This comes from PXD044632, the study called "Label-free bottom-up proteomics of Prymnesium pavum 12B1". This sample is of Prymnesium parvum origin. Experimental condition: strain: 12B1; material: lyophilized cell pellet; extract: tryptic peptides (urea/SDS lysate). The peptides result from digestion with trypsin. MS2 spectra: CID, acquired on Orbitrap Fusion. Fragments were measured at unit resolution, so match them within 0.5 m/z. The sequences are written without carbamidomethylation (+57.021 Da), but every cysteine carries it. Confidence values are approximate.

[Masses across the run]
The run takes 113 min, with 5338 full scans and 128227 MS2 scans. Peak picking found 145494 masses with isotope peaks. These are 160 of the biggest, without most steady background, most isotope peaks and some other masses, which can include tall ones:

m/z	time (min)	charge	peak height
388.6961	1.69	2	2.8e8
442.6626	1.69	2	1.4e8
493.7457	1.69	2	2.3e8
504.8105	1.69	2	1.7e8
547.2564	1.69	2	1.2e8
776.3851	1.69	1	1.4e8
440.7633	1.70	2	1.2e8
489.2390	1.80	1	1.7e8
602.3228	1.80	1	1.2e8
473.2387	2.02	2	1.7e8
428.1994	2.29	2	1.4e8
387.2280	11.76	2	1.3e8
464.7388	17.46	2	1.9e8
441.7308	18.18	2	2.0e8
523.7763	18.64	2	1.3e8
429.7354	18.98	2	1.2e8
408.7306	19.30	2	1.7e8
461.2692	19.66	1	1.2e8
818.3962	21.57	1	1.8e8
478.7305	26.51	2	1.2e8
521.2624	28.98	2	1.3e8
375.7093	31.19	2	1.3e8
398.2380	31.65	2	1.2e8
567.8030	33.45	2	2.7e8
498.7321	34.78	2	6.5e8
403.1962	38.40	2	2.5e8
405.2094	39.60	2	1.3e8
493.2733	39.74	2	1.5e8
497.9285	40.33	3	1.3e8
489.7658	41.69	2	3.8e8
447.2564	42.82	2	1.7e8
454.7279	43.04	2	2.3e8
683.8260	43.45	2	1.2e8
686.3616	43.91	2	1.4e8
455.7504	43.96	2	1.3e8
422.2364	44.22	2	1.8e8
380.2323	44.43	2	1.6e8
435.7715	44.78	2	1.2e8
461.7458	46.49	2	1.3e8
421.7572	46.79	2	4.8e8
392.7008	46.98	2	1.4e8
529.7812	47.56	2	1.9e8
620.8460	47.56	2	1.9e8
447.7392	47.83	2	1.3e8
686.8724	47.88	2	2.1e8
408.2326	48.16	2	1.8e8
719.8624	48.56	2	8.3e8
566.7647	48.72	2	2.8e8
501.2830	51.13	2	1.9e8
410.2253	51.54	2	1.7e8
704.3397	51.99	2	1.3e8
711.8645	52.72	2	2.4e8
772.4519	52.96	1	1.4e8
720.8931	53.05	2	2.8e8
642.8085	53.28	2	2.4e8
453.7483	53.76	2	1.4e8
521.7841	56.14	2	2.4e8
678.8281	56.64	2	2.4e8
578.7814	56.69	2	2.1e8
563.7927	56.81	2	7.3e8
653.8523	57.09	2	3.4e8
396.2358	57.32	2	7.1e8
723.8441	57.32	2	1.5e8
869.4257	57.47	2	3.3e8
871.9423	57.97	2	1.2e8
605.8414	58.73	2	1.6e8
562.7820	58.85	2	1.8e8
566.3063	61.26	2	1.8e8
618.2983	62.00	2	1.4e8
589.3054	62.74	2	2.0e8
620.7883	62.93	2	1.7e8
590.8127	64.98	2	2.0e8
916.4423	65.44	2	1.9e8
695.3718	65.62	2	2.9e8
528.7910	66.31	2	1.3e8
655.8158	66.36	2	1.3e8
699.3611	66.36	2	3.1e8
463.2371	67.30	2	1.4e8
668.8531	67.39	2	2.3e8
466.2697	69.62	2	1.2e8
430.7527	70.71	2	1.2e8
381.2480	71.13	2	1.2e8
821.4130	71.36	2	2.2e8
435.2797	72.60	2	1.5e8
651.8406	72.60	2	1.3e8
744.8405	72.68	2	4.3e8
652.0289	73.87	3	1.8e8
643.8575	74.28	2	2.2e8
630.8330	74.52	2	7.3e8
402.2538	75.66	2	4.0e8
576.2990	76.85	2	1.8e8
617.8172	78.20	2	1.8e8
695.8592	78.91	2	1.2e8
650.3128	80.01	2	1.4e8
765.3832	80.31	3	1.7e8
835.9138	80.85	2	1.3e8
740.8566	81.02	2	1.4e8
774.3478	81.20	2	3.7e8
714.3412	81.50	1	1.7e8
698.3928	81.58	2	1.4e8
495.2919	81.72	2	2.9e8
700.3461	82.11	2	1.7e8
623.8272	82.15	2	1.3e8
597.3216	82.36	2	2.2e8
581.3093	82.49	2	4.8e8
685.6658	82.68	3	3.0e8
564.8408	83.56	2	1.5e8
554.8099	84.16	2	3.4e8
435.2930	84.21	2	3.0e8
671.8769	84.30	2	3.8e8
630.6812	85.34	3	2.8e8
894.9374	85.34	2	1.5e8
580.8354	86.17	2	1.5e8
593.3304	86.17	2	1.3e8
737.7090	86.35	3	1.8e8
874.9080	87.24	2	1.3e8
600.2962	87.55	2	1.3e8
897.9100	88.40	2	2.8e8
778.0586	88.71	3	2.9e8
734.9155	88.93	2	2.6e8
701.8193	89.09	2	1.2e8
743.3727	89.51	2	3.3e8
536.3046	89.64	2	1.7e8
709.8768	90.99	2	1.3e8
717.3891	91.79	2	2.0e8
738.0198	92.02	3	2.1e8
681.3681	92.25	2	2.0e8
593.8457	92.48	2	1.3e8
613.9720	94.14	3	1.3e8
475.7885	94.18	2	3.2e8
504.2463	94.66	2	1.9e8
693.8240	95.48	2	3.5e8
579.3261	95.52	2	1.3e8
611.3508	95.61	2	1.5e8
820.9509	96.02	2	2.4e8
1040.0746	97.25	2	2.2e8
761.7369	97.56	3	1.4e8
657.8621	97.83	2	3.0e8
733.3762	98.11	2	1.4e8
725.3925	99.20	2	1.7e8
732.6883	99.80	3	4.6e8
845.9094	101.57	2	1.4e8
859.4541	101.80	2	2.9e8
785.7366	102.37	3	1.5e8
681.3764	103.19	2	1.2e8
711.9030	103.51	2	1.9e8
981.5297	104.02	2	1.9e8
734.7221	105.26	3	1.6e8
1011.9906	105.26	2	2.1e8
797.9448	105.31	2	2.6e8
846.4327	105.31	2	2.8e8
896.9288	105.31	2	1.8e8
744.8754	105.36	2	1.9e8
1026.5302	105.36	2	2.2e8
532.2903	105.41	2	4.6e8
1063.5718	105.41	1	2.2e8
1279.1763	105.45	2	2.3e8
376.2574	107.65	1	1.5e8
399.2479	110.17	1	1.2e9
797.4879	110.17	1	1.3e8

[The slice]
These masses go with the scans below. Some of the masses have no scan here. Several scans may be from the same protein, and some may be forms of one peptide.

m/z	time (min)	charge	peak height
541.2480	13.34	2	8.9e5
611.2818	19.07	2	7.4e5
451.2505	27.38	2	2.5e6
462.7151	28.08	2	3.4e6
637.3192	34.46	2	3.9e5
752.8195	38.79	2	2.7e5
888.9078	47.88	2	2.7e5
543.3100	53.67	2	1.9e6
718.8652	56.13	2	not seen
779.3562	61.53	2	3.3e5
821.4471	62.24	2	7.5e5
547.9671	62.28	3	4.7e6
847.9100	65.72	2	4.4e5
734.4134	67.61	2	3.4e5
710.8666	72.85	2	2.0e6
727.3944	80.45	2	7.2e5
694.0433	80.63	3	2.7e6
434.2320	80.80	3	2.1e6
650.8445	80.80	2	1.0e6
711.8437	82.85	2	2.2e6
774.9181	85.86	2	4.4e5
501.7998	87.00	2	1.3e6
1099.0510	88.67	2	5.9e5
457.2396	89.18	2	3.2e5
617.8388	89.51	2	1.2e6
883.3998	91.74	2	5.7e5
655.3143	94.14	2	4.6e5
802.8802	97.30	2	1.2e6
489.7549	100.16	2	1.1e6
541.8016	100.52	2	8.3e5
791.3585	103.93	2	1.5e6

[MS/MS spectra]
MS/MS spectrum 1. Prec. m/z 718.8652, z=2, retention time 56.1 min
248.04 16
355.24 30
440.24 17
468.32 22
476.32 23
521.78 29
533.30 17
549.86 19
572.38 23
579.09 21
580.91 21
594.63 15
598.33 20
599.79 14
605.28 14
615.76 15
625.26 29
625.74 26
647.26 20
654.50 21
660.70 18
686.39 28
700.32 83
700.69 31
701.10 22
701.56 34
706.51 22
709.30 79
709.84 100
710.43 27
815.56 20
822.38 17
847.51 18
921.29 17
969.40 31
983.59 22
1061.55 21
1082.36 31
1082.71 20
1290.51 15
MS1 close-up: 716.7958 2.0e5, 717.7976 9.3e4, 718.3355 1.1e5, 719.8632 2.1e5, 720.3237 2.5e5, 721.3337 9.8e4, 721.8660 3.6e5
What it could be:
* GAIILM[+15.9949]DTETGATK 99%
Source protein: Vacuolar import/degradation Vid27 C-terminal domain-containing protein (AB1Y20_023467, A0AB34JGH0)
What each peak is:
y2	248.04
b4	355.24
a5	440.24
b5	468.32
y9-H2O++	476.32
y11++ or b6-NH3	598.33
prec-H2O++	709.84
y8	822.38
y9	969.40
b10	1061.55
y10	1082.36
b13	1290.51

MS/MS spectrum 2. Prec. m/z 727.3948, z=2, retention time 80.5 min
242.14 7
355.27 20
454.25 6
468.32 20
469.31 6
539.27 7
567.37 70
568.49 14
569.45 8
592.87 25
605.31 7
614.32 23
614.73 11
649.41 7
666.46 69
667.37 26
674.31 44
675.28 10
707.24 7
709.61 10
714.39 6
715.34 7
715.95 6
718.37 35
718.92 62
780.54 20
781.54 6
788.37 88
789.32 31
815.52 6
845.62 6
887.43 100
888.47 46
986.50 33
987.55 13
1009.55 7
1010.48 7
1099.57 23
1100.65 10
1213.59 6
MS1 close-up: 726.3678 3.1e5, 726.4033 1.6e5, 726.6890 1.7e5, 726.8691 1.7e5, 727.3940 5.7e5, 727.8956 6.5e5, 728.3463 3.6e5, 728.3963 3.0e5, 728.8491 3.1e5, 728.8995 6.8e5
What it could be:
* ILQLVVNPEDEGK 99%
Source protein: Vacuolar import/degradation Vid27 C-terminal domain-containing protein (AB1Y20_023467, A0AB34JGH0)
What each peak is:
b3	355.27
b4	468.32
b4 isotope	469.31
a5	539.27
b5	567.37
b5 isotope	568.49
y11-H2O++	605.31
y11++	614.32
b6-NH3	649.41
b6	666.46
b6 isotope	667.37
y6	674.31
y6 isotope	675.28
prec-H2O++	718.37
b7	780.54
b7 isotope	781.54
y7	788.37
y7 isotope	789.32
y8	887.43
y8 isotope	888.47
y9	986.50
y9 isotope	987.55
y10	1099.57
y10 isotope	1100.65

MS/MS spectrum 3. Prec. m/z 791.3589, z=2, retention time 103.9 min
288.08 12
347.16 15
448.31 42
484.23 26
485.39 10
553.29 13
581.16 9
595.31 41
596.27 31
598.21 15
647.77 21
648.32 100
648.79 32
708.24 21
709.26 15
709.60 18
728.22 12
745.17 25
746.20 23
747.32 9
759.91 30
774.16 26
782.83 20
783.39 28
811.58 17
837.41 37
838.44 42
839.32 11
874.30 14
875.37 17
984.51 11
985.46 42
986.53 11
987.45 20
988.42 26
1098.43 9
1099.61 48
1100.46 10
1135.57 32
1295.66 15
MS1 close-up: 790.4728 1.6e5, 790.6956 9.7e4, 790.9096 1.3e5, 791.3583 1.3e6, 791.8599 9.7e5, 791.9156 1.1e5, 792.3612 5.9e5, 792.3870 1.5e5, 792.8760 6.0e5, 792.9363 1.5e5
What it could be:
* DGDPVNFELFTGDR 99%
Source protein: Thioredoxin domain-containing protein (AB1Y20_008877, A0AB34IV45)
What each peak is:
b3	288.08
y3	347.16
y4	448.31
b5	484.23
b5 isotope	485.39
b6-NH3	581.16
y5	595.31
b6	598.21
y11++	648.32
y6	708.24
b7-NH3	728.22
y7	837.41
b8	874.30
y8	984.51
b9	987.45
y9	1098.43

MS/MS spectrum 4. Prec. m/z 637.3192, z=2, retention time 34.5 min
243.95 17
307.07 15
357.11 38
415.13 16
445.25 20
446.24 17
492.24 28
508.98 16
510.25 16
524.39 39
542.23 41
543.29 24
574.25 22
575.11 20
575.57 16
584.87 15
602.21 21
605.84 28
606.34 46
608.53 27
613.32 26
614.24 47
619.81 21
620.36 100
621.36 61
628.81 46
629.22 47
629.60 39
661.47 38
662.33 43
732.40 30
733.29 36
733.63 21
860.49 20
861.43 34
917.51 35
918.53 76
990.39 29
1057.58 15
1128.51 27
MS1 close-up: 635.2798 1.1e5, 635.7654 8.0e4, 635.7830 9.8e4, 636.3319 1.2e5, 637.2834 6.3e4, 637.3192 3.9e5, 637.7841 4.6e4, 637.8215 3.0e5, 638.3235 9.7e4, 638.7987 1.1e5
What it could be:
* GGELGGAASEQVAK 99%
Source protein: Polycystin cation channel PKD1/PKD2 domain-containing protein (AB1Y20_009664, A0AB34K4V1)
What each peak is:
b4	357.11
y4	445.25
b7	542.23
y5	574.25
b8	613.32
prec-H2O++	628.81
y6	661.47
y7	732.40
y9	860.49
y10	917.51

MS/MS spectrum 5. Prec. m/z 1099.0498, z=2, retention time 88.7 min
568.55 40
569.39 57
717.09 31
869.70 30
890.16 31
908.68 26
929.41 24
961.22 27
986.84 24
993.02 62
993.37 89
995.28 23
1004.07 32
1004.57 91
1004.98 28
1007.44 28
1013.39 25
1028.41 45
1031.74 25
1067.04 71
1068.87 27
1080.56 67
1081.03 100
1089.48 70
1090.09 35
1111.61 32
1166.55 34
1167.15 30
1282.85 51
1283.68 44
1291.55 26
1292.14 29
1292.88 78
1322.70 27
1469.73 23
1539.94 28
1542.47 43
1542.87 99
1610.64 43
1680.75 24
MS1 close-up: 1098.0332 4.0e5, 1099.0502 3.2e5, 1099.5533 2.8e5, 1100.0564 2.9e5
What it could be:
* AAEQALAPSGENELTLAELNR 60%
* M[+15.9949]GAPPNGPVASLCAQAVAKDVK 10%
* something else 30%
The fragments do not clearly separate these candidates.
Source protein: Polycystin cation channel PKD1/PKD2 domain-containing protein (AB1Y20_016555, A0AB34IBN8), if the peptide is right
What each peak is for the leading candidate:
y8	929.41
b11-H2O	1007.44
y19++	1028.41
prec-H2O++	1090.09
y14	1542.87

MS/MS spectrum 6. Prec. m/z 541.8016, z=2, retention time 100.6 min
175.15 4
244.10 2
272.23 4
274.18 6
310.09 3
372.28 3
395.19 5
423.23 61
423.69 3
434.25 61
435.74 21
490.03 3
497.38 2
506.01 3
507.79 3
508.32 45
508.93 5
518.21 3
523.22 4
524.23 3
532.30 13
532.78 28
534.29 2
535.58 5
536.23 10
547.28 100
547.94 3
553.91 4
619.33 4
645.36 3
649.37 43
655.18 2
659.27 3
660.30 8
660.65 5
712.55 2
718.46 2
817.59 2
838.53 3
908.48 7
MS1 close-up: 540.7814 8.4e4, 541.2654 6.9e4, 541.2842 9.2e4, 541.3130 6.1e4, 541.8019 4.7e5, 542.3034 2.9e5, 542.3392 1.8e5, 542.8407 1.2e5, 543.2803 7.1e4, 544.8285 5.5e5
What it could be:
* [-17.0265]-QTPLILCVR 99%
Source protein: Ankyrin repeat protein (AB1Y20_006282, A0AB34J4Q2)
What each peak is:
y1	175.15
y2	274.18
b3	310.09
a4	395.19
b4	423.23
y3	434.25
y7++	435.74
a5	508.32
b5-H2O	518.21
prec-H2O++	532.78
b5	536.23
y4	547.28
b6	649.37
y5	660.30
b8	908.48

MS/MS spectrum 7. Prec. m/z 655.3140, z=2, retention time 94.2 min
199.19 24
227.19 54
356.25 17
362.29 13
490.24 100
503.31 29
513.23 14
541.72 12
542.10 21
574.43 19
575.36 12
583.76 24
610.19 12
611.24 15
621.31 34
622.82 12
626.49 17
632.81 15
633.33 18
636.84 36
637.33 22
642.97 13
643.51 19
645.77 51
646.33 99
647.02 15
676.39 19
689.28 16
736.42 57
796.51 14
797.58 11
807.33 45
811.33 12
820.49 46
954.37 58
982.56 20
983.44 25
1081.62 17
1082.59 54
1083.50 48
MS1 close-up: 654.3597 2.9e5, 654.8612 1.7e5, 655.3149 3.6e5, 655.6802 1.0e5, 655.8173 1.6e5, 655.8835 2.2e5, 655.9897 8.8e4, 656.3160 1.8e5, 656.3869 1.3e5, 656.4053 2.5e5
What it could be:
* LLEFADMPMSR 99%
Source protein: Polycystin cation channel PKD1/PKD2 domain-containing protein (AB1Y20_009664, A0AB34K4V1)
What each peak is:
a2	199.19
b2	227.19
b3	356.25
y4	490.24
b4	503.31
b5	574.43
y5	621.31
prec-H2O++	646.33
b6	689.28
y6	736.42
y7	807.33
b7	820.49
y8	954.37
y9	1083.50

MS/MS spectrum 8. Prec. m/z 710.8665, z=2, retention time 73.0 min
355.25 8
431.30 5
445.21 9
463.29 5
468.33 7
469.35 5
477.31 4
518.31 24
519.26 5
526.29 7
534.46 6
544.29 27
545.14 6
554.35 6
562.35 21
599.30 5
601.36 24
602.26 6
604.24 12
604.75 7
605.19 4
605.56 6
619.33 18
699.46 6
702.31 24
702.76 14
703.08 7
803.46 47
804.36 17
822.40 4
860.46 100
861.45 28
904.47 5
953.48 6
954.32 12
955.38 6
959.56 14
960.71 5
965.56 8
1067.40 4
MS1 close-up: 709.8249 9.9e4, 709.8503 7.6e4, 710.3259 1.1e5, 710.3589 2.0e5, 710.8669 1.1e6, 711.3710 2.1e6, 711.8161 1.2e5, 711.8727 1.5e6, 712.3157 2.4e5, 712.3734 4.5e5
Against scan 1, this peptide measures about 16.00 Da lighter. Shared peaks include that scan's b4, b5 and y8. Shifted by that mass: that scan's y9 to 953.48.
What it could be:
* GAIILMDTETGATK 90%
Source protein: Vacuolar import/degradation Vid27 C-terminal domain-containing protein (AB1Y20_023467, A0AB34JGH0)
What each peak is:
b4	355.25
b5	468.33
y5	477.31
b6	599.30
prec-NH3++	702.76
y8	822.40
y9	953.48

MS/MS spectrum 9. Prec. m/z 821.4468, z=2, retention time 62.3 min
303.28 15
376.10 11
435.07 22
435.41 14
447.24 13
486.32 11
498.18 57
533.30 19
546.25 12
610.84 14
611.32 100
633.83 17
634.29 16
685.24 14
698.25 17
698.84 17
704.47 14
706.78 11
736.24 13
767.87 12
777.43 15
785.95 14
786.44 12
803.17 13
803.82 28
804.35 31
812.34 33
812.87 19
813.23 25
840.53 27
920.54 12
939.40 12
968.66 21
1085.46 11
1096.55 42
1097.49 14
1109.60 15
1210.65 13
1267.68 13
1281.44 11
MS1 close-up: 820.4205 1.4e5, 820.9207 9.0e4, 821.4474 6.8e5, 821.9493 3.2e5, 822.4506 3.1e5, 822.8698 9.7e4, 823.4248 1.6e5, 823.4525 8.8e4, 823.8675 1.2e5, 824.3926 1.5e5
What it could be:
* FVEAVQQHGLTATLK 99%
Source protein: FAS1 domain-containing protein (AB1Y20_020561, A0AB34JXS5)
What each peak is:
b3	376.10
b4	447.24
y5	533.30
b5	546.25
y12++	633.83
prec-H2O++	812.34
y8	840.53
b8	939.40
y9	968.66
y10	1096.55
y10 isotope	1097.49
b10	1109.60
b11	1210.65

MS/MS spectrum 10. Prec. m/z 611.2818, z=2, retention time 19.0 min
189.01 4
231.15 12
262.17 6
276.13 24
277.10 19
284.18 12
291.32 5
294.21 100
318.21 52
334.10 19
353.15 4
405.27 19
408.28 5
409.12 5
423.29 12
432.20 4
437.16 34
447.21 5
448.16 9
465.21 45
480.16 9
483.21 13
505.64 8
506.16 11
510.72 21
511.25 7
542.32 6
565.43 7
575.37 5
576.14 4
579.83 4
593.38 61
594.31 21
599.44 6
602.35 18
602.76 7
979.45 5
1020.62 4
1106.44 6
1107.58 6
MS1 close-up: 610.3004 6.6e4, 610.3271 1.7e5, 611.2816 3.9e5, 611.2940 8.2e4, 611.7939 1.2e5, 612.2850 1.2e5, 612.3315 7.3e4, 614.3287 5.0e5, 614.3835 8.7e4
What it could be: not identified

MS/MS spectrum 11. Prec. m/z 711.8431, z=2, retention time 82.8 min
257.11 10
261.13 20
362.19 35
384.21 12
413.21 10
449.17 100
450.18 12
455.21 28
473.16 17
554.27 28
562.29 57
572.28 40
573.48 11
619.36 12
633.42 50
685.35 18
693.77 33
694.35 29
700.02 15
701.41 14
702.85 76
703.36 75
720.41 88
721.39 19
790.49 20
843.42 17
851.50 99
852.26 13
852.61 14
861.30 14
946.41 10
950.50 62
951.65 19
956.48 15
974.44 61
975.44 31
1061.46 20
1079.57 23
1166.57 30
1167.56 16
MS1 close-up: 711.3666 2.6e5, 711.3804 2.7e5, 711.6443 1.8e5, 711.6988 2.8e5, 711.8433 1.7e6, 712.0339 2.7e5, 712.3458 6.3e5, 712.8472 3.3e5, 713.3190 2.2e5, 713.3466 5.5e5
What it could be:
* GGAASEVMSALSTGGK 99%
Source protein: Vacuolar import/degradation Vid27 C-terminal domain-containing protein (AB1Y20_023467, A0AB34JGH0)
What each peak is:
b4	257.11
y3	261.13
y4	362.19
y5	449.17
y5 isotope	450.18
b6-H2O	455.21
b6	473.16
b7-H2O	554.27
y6	562.29
b7	572.28
b7 isotope	573.48
y13++	619.36
y7	633.42
b8-H2O	685.35
prec-H2O++	702.85
y8	720.41
y8 isotope	721.39
b10-H2O	843.42
y9	851.50
b10	861.30
y10	950.50
y10 isotope	951.65
b11-H2O	956.48
b11	974.44
b11 isotope	975.44
b12	1061.46
y11	1079.57
y12	1166.57
y12 isotope	1167.56

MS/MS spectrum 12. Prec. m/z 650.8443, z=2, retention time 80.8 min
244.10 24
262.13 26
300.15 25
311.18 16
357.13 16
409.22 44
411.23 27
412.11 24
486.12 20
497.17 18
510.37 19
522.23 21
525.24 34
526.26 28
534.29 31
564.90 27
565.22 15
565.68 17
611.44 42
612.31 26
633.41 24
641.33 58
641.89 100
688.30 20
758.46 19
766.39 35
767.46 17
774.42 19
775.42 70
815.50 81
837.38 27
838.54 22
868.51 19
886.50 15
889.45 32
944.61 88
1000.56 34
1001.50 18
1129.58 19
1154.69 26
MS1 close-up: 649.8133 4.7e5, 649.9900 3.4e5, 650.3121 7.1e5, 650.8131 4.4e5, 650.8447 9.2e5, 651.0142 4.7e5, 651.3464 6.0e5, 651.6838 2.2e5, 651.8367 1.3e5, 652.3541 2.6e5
What it could be:
* GDAIEGFTLLHK 99%
Source protein: Ankyrin repeat protein (AB1Y20_006282, A0AB34J4Q2)
What each peak is:
b3	244.10
b4	357.13
b5	486.12
y4	510.37
b6-H2O	525.24
y10++	564.90
y5	611.44
prec-H2O++	641.89
y6	758.46
y7	815.50
b9-H2O	886.50
y8	944.61
b11	1154.69

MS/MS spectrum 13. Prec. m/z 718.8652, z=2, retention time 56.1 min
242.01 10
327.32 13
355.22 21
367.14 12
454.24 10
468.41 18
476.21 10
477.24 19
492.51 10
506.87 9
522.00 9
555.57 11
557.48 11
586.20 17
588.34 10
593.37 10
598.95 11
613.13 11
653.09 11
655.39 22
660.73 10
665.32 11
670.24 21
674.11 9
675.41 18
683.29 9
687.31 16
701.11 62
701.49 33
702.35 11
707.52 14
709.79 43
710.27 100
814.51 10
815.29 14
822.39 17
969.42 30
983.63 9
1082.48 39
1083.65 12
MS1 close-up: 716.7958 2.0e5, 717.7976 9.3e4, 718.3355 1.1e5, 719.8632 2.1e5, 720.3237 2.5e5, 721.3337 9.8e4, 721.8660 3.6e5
The same precursor as scan 1 and at about the same time. The peaks in common include that scan's b4, b5, y8, y9 and y10.
What it could be:
* GAIILM[+15.9949]DTETGATK 90%
Source protein: Vacuolar import/degradation Vid27 C-terminal domain-containing protein (AB1Y20_023467, A0AB34JGH0)
What each peak is:
b3	242.01
a4	327.32
b4	355.22
b5	468.41
y5	477.24
y6-H2O	588.34
prec-H2O++	710.27
y8	822.39
y9	969.42
y10	1082.48
y10 isotope	1083.65

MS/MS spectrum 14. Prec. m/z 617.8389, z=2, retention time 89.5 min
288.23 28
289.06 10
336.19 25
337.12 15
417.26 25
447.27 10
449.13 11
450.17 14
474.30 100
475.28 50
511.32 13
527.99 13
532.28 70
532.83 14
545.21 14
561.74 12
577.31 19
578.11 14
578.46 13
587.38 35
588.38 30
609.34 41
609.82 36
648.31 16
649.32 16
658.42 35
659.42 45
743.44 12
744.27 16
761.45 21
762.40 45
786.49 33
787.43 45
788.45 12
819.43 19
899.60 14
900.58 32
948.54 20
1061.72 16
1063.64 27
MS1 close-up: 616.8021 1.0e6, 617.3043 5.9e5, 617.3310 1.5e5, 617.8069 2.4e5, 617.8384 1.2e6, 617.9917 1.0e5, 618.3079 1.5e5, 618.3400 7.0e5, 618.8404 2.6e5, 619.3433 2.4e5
What it could be:
* TAYLQALGELR 99%
Source protein: Polycystin cation channel PKD1/PKD2 domain-containing protein (AB1Y20_016555, A0AB34IBN8)
What each peak is:
y2	288.23
b3	336.19
y3	417.26
b4	449.13
y4	474.30
y9++	532.28
b5	577.31
y5	587.38
prec-NH3++	609.82
b6	648.31
y6	658.42
b7-H2O	743.44
b7	761.45
y7	786.49
y8	899.60

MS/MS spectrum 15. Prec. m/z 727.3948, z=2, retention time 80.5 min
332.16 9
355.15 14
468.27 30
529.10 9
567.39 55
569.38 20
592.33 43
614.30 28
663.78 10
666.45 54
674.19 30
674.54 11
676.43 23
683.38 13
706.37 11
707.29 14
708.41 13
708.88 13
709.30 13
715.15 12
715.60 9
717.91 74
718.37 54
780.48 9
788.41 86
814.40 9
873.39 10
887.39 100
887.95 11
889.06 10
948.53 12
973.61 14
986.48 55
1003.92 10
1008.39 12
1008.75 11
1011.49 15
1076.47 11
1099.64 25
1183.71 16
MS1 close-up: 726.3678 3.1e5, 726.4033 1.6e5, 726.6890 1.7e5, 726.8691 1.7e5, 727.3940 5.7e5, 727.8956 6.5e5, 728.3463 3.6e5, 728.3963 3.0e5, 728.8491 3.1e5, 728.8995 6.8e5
The same precursor as scan 2 and at about the same time. Recurring here: scan 2's b6, b7, y6, y7, y8, y9, y10 and y11++.
What it could be:
* ILQLVVNPEDEGK 99%
Source protein: Vacuolar import/degradation Vid27 C-terminal domain-containing protein (AB1Y20_023467, A0AB34JGH0)
What each peak is:
b3	355.15
b4	468.27
b5	567.39
y11++	614.30
b6	666.45
y6	674.19
prec-H2O++	717.91
b7	780.48
y7	788.41
y8	887.39
y9	986.48
y10	1099.64

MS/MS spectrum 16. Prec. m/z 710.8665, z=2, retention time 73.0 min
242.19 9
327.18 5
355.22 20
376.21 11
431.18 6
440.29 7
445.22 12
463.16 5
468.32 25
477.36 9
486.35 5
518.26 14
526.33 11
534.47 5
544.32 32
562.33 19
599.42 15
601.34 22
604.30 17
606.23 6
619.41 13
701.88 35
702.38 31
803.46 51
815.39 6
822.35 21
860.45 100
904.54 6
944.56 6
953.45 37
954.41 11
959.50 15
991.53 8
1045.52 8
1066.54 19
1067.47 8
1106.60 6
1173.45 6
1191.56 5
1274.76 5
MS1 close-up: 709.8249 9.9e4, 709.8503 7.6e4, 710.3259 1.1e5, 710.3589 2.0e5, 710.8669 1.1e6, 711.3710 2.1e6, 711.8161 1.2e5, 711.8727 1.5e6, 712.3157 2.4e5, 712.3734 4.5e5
The same precursor as scan 8 and at about the same time. Recurring here: that scan's b4, b5, b6, y8 and y9.
What it could be:
* GAIILMDTETGATK 99%
Source protein: Vacuolar import/degradation Vid27 C-terminal domain-containing protein (AB1Y20_023467, A0AB34JGH0)
What each peak is:
b3	242.19
a4	327.18
b4	355.22
y4	376.21
a5	440.29
b5	468.32
y5 or y9++	477.36
b6	599.42
y6	606.23
prec-H2O++	701.88
b8	815.39
y8	822.35
b9	944.56
y9	953.45
y9 isotope	954.41
b10	1045.52
y10	1066.54
y10 isotope	1067.47

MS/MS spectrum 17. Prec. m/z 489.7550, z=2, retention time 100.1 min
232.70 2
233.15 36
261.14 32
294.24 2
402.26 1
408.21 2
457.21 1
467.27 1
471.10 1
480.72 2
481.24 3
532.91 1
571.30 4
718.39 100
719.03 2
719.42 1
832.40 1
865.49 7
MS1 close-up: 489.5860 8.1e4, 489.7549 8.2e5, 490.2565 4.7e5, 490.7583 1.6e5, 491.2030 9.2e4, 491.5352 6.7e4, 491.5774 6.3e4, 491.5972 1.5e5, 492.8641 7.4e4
What it could be:
* LFFNYFK 99%
Source protein: Thioredoxin domain-containing protein (AB1Y20_008877, A0AB34IV45)
What each peak is:
a2	233.15
b2	261.14
y2	294.24
b3	408.21
y3	457.21
y4	571.30
y5	718.39
b6	832.40
y6	865.49

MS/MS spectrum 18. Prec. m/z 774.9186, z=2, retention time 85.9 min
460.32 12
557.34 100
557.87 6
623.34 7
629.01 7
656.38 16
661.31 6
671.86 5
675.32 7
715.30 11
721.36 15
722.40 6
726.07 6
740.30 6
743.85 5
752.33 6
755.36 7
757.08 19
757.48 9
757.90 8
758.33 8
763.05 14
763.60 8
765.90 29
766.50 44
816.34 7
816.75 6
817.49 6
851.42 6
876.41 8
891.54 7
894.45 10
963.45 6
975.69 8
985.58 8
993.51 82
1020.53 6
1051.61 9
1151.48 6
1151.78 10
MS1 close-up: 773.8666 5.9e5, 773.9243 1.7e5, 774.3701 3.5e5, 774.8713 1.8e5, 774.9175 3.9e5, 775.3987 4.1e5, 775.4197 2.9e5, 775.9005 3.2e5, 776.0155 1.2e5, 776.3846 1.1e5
What it could be:
* TPQATSFTSVQLLR 90%
Source protein: DNA-directed RNA polymerase I subunit RPA49 (AB1Y20_021404, A0AB34JJP0)
What each peak is:
y6	715.30
prec-H2O++	765.90
y8	963.45
b10	1020.53
y10	1151.78

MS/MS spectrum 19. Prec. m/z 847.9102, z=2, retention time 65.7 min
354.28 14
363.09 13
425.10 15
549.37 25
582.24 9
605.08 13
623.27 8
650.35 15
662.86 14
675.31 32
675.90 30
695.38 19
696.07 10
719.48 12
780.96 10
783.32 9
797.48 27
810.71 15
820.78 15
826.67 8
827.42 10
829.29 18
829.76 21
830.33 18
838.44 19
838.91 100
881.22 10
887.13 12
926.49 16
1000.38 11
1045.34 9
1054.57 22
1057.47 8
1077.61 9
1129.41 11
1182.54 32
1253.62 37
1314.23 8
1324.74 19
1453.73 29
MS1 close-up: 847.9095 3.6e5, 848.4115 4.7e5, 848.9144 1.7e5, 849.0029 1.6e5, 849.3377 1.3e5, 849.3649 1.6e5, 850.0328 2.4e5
What it could be:
* QLEAAQQEFTSVSEK 99%
Source protein: Polycystin cation channel PKD1/PKD2 domain-containing protein (AB1Y20_016555, A0AB34IBN8)
What each peak is:
b3-NH3	354.28
y3	363.09
b4-NH3	425.10
y5	549.37
b6-H2O	623.27
y6	650.35
y12++	662.86
y7	797.48
prec-H2O++	838.91
y8	926.49
y9	1054.57
y10	1182.54
y11	1253.62
y12	1324.74
y13	1453.73

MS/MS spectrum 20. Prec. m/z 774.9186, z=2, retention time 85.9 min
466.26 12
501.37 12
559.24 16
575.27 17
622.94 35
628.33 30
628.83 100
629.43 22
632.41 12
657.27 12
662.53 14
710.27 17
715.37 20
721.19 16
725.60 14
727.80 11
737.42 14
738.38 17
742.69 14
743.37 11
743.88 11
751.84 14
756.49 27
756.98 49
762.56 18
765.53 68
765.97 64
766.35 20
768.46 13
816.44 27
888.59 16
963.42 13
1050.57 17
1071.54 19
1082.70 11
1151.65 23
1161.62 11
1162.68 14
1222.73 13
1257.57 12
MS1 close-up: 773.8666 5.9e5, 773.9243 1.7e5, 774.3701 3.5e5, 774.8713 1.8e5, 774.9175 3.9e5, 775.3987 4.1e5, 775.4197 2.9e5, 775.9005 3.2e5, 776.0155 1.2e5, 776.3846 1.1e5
Same precursor as scan 18 and at about the same time. The peaks in common include scan 18's y6, y8 and y10.
What it could be:
* TPQATSFTSVQLLR 99%
Source protein: DNA-directed RNA polymerase I subunit RPA49 (AB1Y20_021404, A0AB34JJP0)
What each peak is:
y5	628.33
y6	715.37
prec-H2O++	765.53
y7	816.44
y8	963.42
y9	1050.57
y10	1151.65
y11	1222.73

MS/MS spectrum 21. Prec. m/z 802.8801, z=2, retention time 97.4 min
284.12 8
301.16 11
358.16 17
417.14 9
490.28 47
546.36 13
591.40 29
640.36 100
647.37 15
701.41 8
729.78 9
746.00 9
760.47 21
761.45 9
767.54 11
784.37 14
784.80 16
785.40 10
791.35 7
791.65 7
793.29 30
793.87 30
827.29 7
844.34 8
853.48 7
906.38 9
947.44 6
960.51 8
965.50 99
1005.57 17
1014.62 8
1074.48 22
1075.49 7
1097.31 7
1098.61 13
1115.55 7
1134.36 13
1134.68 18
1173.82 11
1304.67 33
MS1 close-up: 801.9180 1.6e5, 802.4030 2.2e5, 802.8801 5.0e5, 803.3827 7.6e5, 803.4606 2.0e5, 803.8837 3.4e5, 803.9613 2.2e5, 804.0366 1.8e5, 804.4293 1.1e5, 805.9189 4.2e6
What it could be:
* NWGLEVDSITPMDK 99%
Source protein: Vacuolar import/degradation Vid27 C-terminal domain-containing protein (AB1Y20_023467, A0AB34JGH0)
What each peak is:
b2-NH3	284.12
b2	301.16
b3	358.16
y4	490.28
y5	591.40
y13++	746.00
y7	791.35
prec-H2O++	793.87
y8	906.38
y9	1005.57
b9	1014.62
b10-NH3	1098.61
b10	1115.55
y10	1134.68
y12	1304.67

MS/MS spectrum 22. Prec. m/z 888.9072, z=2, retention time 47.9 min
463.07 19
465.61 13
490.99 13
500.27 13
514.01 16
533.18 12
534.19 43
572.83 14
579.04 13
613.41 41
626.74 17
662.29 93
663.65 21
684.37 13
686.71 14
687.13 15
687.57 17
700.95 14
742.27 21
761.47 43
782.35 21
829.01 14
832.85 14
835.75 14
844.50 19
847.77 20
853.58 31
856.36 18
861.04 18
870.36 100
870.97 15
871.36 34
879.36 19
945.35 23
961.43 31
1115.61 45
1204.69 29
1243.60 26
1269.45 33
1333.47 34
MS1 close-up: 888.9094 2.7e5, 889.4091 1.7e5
What it could be:
* AITASEGDAEAVQACQR 99%
Source protein: peptidylprolyl isomerase (AB1Y20_004332, A0AB34IWL3)
What each peak is:
y3	463.07
y4	534.19
y5	662.29
y6	761.47
y16++	853.58
b10	945.35
y8	961.43
b12	1115.61
y11	1204.69
b13	1243.60
y12	1333.47

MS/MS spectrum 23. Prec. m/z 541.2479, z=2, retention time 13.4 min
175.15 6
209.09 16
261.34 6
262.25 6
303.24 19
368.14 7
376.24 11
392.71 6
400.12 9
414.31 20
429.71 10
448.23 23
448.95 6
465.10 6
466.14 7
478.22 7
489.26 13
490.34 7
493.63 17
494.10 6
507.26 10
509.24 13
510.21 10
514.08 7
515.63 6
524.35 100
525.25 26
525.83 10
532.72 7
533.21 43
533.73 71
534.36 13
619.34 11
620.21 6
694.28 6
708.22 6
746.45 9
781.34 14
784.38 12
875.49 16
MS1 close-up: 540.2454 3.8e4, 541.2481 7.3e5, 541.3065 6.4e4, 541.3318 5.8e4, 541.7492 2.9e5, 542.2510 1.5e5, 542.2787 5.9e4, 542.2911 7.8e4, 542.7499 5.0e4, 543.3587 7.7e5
What it could be: unassigned

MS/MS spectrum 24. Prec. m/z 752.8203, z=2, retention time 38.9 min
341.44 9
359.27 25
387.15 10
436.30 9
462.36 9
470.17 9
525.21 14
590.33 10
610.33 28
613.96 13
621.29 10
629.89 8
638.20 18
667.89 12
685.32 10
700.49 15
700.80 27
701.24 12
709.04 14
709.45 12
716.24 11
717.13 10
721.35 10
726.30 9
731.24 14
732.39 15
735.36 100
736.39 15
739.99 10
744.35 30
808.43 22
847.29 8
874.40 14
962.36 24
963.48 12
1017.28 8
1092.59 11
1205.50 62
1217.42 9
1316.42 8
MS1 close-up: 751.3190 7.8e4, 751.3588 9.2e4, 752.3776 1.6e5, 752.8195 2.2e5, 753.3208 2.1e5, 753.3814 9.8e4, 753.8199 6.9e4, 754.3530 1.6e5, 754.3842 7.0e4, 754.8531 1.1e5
What it could be:
* VAEGGEDDDEEALR 99%
Source protein: Polycystin cation channel PKD1/PKD2 domain-containing protein (AB1Y20_009664, A0AB34K4V1)
What each peak is:
y3	359.27
b6-H2O	525.21
y12++	667.89
y6	732.39
y7	847.29
y8	962.36
y8 isotope	963.48
b10	1017.28
y11	1205.50
b12	1217.42

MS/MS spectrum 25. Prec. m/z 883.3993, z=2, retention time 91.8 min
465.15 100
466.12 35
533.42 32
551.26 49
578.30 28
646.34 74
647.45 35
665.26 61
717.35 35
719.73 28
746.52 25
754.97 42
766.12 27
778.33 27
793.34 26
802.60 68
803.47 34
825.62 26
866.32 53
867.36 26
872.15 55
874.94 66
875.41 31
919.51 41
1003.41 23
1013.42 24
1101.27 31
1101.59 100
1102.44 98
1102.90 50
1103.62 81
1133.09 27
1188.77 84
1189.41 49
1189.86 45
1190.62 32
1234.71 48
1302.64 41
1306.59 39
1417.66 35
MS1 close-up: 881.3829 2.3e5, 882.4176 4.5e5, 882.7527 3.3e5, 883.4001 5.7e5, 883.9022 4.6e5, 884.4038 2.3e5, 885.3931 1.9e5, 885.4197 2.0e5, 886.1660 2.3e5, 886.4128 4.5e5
What it could be:
* YWDISPSDGVLNDER 90%
Source protein: Polycystin cation channel PKD1/PKD2 domain-containing protein (AB1Y20_016555, A0AB34IBN8)
What each peak is:
b3	465.15
b3 isotope	466.12
y4	533.42
y10++	551.26
b4	578.30
y5	646.34
y5 isotope	647.45
b5	665.26
y7	802.60
y7 isotope	803.47
b9-H2O	1003.41
y10	1101.59
y11	1188.77

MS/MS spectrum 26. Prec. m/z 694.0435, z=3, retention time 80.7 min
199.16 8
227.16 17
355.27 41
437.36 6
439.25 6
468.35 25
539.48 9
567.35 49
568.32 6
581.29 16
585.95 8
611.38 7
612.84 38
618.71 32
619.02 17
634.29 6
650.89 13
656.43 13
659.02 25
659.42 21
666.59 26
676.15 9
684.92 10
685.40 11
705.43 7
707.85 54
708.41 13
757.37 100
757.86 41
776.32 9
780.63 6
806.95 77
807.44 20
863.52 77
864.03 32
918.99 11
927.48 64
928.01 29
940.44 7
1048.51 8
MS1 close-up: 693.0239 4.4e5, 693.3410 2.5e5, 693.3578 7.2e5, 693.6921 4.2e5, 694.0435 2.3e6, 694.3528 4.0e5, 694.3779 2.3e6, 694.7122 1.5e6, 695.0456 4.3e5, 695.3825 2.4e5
Relative to scan 2, the neutral mass is about 626.33 Da heavier. The peaks in common include scan 2's b3, b4, b5, b6 and b7. Shifted by that mass, divided by the ion's charge: scan 2's y11++ to 927.48 (y17++ here).
What it could be:
* ILQLVVNPEDEGKLNAEAK 90%
Source protein: Vacuolar import/degradation Vid27 C-terminal domain-containing protein (AB1Y20_023467, A0AB34JGH0)
What each peak is:
a2	199.16
b2	227.16
b3	355.27
b8++	439.25
b4	468.35
a5	539.48
b5	567.35
b5 isotope	568.32
y17+++	618.71
y12++	650.89
y18+++	656.43
b6	666.59
y13++	707.85
y14++	757.37
b7	780.63
y15++	806.95
y16++	863.52
y17++	927.48

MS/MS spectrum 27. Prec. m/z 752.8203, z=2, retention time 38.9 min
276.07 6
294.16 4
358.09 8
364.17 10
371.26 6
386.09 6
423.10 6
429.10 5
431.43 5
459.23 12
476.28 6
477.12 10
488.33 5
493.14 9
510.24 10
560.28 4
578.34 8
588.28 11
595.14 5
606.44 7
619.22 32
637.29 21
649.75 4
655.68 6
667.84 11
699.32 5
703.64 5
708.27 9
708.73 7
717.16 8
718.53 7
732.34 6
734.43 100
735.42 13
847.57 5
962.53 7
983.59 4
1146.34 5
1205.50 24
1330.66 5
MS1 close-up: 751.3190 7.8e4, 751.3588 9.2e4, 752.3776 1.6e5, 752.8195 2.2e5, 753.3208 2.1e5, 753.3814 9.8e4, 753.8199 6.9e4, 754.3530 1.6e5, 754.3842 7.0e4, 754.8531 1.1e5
Same precursor as scan 24 and at about the same time. The peaks in common include scan 24's y6, y7, y8, y11 and y12++.
What it could be:
* VAEGGEDDDEEALR 90%
Source protein: Polycystin cation channel PKD1/PKD2 domain-containing protein (AB1Y20_009664, A0AB34K4V1)
What each peak is:
a5	386.09
y4	488.33
y12++	667.84
y13++	703.64
y6	732.34
y7	847.57
y8	962.53
b11	1146.34
y11	1205.50
b13	1330.66

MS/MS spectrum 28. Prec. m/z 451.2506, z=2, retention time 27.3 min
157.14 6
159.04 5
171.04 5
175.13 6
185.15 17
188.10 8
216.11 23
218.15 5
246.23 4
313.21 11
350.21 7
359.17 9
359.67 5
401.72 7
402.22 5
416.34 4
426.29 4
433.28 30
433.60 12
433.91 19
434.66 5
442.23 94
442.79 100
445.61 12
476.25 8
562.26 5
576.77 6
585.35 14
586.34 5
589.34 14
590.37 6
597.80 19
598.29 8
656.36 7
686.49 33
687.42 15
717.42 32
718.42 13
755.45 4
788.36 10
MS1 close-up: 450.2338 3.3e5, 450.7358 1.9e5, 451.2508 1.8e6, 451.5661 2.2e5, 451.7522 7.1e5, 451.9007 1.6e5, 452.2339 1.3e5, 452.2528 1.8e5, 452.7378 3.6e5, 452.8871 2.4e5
What it could be:
* IAQLEEAK 99%
Source protein: Nitroreductase domain-containing protein (AB1Y20_013792, A0AB34IHF8)
What each peak is:
a2	157.14
b2	185.15
y2	218.15
b3	313.21
y6-H2O++	350.21
y6++	359.17
b4	426.29
prec-H2O++	442.23
y4	476.25
y5	589.34
y5 isotope	590.37
a6	656.36
y6	717.42
y6 isotope	718.42
b7	755.45
y7	788.36

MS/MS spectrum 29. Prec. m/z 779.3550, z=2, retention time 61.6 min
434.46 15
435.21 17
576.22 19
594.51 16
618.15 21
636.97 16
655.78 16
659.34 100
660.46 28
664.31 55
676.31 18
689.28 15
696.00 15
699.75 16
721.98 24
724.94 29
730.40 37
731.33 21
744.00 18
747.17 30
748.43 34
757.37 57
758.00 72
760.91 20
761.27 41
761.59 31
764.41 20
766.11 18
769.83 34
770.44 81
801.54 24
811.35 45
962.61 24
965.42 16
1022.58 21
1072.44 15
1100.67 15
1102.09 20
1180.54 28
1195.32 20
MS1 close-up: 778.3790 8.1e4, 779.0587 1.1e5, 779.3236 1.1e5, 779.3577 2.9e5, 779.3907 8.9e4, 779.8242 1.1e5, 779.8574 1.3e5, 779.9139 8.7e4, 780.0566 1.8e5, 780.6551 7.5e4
What it could be:
* MVFTGGNSGMAAATSR 99%
Source protein: DNA-directed RNA polymerase I subunit RPA49 (AB1Y20_021404, A0AB34JJP0)
What each peak is:
y4	434.46
y6	576.22
y14++	664.31
b7-H2O or y7-H2O	689.28
y8	764.41
prec-H2O++	770.44
y10	965.42
y11	1022.58
y13	1180.54

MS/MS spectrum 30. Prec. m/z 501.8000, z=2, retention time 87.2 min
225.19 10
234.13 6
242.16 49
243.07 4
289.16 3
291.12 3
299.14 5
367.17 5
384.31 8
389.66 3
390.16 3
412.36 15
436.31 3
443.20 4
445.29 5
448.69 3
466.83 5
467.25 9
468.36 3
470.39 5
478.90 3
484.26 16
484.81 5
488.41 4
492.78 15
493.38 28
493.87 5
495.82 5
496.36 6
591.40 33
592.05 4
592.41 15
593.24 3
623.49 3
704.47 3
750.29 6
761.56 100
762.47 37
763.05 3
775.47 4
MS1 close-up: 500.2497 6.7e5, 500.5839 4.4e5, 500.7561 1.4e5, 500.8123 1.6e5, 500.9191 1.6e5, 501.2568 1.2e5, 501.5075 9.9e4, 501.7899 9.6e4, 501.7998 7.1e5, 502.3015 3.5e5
What it could be:
* LQGLPFISK 99%
Source protein: Thioredoxin domain-containing protein (AB1Y20_008877, A0AB34IV45)
What each peak is:
b2-NH3	225.19
y2	234.13
b2	242.16
b3	299.14
a4	384.31
b4	412.36
y8++	445.29
prec-H2O++	492.78
y5	591.40
y6	704.47
y7	761.56
y7 isotope	762.47

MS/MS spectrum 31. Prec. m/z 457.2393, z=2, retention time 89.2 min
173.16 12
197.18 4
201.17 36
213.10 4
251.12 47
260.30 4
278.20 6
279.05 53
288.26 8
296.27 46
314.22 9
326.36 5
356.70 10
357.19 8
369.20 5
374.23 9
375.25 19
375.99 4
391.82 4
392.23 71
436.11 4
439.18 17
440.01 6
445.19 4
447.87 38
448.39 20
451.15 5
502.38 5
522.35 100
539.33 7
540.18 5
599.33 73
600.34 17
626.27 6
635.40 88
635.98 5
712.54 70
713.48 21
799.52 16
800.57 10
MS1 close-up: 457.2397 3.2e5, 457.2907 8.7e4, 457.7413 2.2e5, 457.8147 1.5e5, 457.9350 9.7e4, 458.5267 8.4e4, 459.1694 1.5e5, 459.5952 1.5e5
What it could be:
* DYIFSLR 95%
Source protein: Distal membrane arm assembly complex 2-like protein (AB1Y20_006251, A0AB34J242)
What each peak is:
a2	251.12
b2	279.05
y2	288.26
y3-H2O	357.19
b3-H2O	374.23
y3	375.25
b3	392.23
prec-H2O++	448.39
y4	522.35
b4	539.33
b5	626.27
y5	635.40

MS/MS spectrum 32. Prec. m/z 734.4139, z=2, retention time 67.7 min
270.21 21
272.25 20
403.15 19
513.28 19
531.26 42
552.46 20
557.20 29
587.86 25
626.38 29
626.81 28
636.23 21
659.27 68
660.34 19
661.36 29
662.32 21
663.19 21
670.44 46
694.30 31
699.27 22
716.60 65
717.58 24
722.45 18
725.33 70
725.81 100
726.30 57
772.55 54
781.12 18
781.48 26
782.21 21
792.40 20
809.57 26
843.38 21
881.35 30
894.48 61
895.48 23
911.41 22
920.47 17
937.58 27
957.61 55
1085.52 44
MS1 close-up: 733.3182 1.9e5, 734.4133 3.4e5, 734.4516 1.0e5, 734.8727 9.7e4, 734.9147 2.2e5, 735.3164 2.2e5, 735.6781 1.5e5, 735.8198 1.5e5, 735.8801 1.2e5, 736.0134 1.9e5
What it could be:
* LGVLQNALQQQQK 99%
Source protein: Uncharacterized protein (AB1Y20_006757, A0AB34J0S1)
What each peak is:
b3	270.21
y3	403.15
y4-H2O	513.28
y4	531.26
y5	659.27
y5 isotope	660.34
prec-H2O++	725.81
y6	772.55
a8	781.48
b8-NH3	792.40
b8	809.57
y7	843.38
b9-NH3	920.47
b9	937.58
y8	957.61
y9	1085.52

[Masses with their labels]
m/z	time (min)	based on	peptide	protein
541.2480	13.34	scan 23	unknown	-
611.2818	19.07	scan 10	unknown	-
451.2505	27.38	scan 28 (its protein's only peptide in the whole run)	IAQLEEAK	Nitroreductase domain-containing protein (A0AB34IHF8) (rests on one peptide)
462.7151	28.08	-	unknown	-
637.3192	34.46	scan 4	GGELGGAASEQVAK	Polycystin cation channel PKD1/PKD2 domain-containing protein (A0AB34K4V1)
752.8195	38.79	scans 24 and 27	VAEGGEDDDEEALR	Polycystin cation channel PKD1/PKD2 domain-containing protein (A0AB34K4V1)
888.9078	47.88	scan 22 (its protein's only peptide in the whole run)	AITASEGDAEAVQACQR	peptidylprolyl isomerase (A0AB34IWL3) (rests on one peptide)
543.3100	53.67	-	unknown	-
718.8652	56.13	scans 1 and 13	GAIILM[+15.9949]DTETGATK	Vacuolar import/degradation Vid27 C-terminal domain-containing protein (A0AB34JGH0)
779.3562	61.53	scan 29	MVFTGGNSGMAAATSR	DNA-directed RNA polymerase I subunit RPA49 (A0AB34JJP0)
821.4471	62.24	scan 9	FVEAVQQHGLTATLK	FAS1 domain-containing protein (A0AB34JXS5)
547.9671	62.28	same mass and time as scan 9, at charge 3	FVEAVQQHGLTATLK	FAS1 domain-containing protein (A0AB34JXS5)
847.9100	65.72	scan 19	QLEAAQQEFTSVSEK	Polycystin cation channel PKD1/PKD2 domain-containing protein (A0AB34IBN8)
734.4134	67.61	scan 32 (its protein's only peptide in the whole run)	LGVLQNALQQQQK	Uncharacterized protein (A0AB34J0S1) (rests on one peptide)
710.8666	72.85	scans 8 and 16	GAIILMDTETGATK	Vacuolar import/degradation Vid27 C-terminal domain-containing protein (A0AB34JGH0)
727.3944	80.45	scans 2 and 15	ILQLVVNPEDEGK	Vacuolar import/degradation Vid27 C-terminal domain-containing protein (A0AB34JGH0)
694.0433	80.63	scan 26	ILQLVVNPEDEGKLNAEAK	Vacuolar import/degradation Vid27 C-terminal domain-containing protein (A0AB34JGH0)
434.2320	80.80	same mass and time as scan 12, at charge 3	GDAIEGFTLLHK	Ankyrin repeat protein (A0AB34J4Q2)
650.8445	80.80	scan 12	GDAIEGFTLLHK	Ankyrin repeat protein (A0AB34J4Q2)
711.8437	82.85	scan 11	GGAASEVMSALSTGGK	Vacuolar import/degradation Vid27 C-terminal domain-containing protein (A0AB34JGH0)
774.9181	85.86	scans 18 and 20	TPQATSFTSVQLLR	DNA-directed RNA polymerase I subunit RPA49 (A0AB34JJP0)
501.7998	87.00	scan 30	LQGLPFISK	Thioredoxin domain-containing protein (A0AB34IV45)
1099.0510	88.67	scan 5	AAEQALAPSGENELTLAELNR (uncertain)	Polycystin cation channel PKD1/PKD2 domain-containing protein (A0AB34IBN8), if the peptide is right
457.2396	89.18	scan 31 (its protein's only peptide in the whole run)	DYIFSLR	Distal membrane arm assembly complex 2-like protein (A0AB34J242) (rests on one peptide)
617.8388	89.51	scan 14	TAYLQALGELR	Polycystin cation channel PKD1/PKD2 domain-containing protein (A0AB34IBN8)
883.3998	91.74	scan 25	YWDISPSDGVLNDER	Polycystin cation channel PKD1/PKD2 domain-containing protein (A0AB34IBN8)
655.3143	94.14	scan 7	LLEFADMPMSR	Polycystin cation channel PKD1/PKD2 domain-containing protein (A0AB34K4V1)
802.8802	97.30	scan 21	NWGLEVDSITPMDK	Vacuolar import/degradation Vid27 C-terminal domain-containing protein (A0AB34JGH0)
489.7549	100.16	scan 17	LFFNYFK	Thioredoxin domain-containing protein (A0AB34IV45)
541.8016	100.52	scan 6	[-17.0265]-QTPLILCVR	Ankyrin repeat protein (A0AB34J4Q2)
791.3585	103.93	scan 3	DGDPVNFELFTGDR	Thioredoxin domain-containing protein (A0AB34IV45)

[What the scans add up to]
- Scans 1, 2, 8, 11, 13, 15, 16, 21 and 26: 5 peptides of Vacuolar import/degradation Vid27 C-terminal domain-containing protein (AB1Y20_023467, A0AB34JGH0). These scans cover residues 19-34, 85-98, 109-122 and 258-276 of its 378 residues.
- Scans 3, 17 and 30: 3 peptides of Thioredoxin domain-containing protein (AB1Y20_008877, A0AB34IV45). These scans cover residues 6-12, 241-254 and 467-475 of its 580 residues.
- Scans 4, 7, 24 and 27: 3 peptides of Polycystin cation channel PKD1/PKD2 domain-containing protein (AB1Y20_009664, A0AB34K4V1). These scans cover residues 675-688, 792-802 and 1298-1311 of its 1475 residues.
- Scans 6 and 12: 2 peptides of Ankyrin repeat protein (AB1Y20_006282, A0AB34J4Q2). These scans cover residues 6-17 and 54-62 of its 214 residues.
- Scans 14, 19 and 25: 3 peptides of Polycystin cation channel PKD1/PKD2 domain-containing protein (AB1Y20_016555, A0AB34IBN8). These scans cover residues 13-27, 147-161 and 452-462 of its 827 residues. Scan 5 may belong here too.
- Scans 18, 20 and 29: 2 peptides of DNA-directed RNA polymerase I subunit RPA49 (AB1Y20_021404, A0AB34JJP0). These scans cover residues 26-39 and 58-73 of its 425 residues.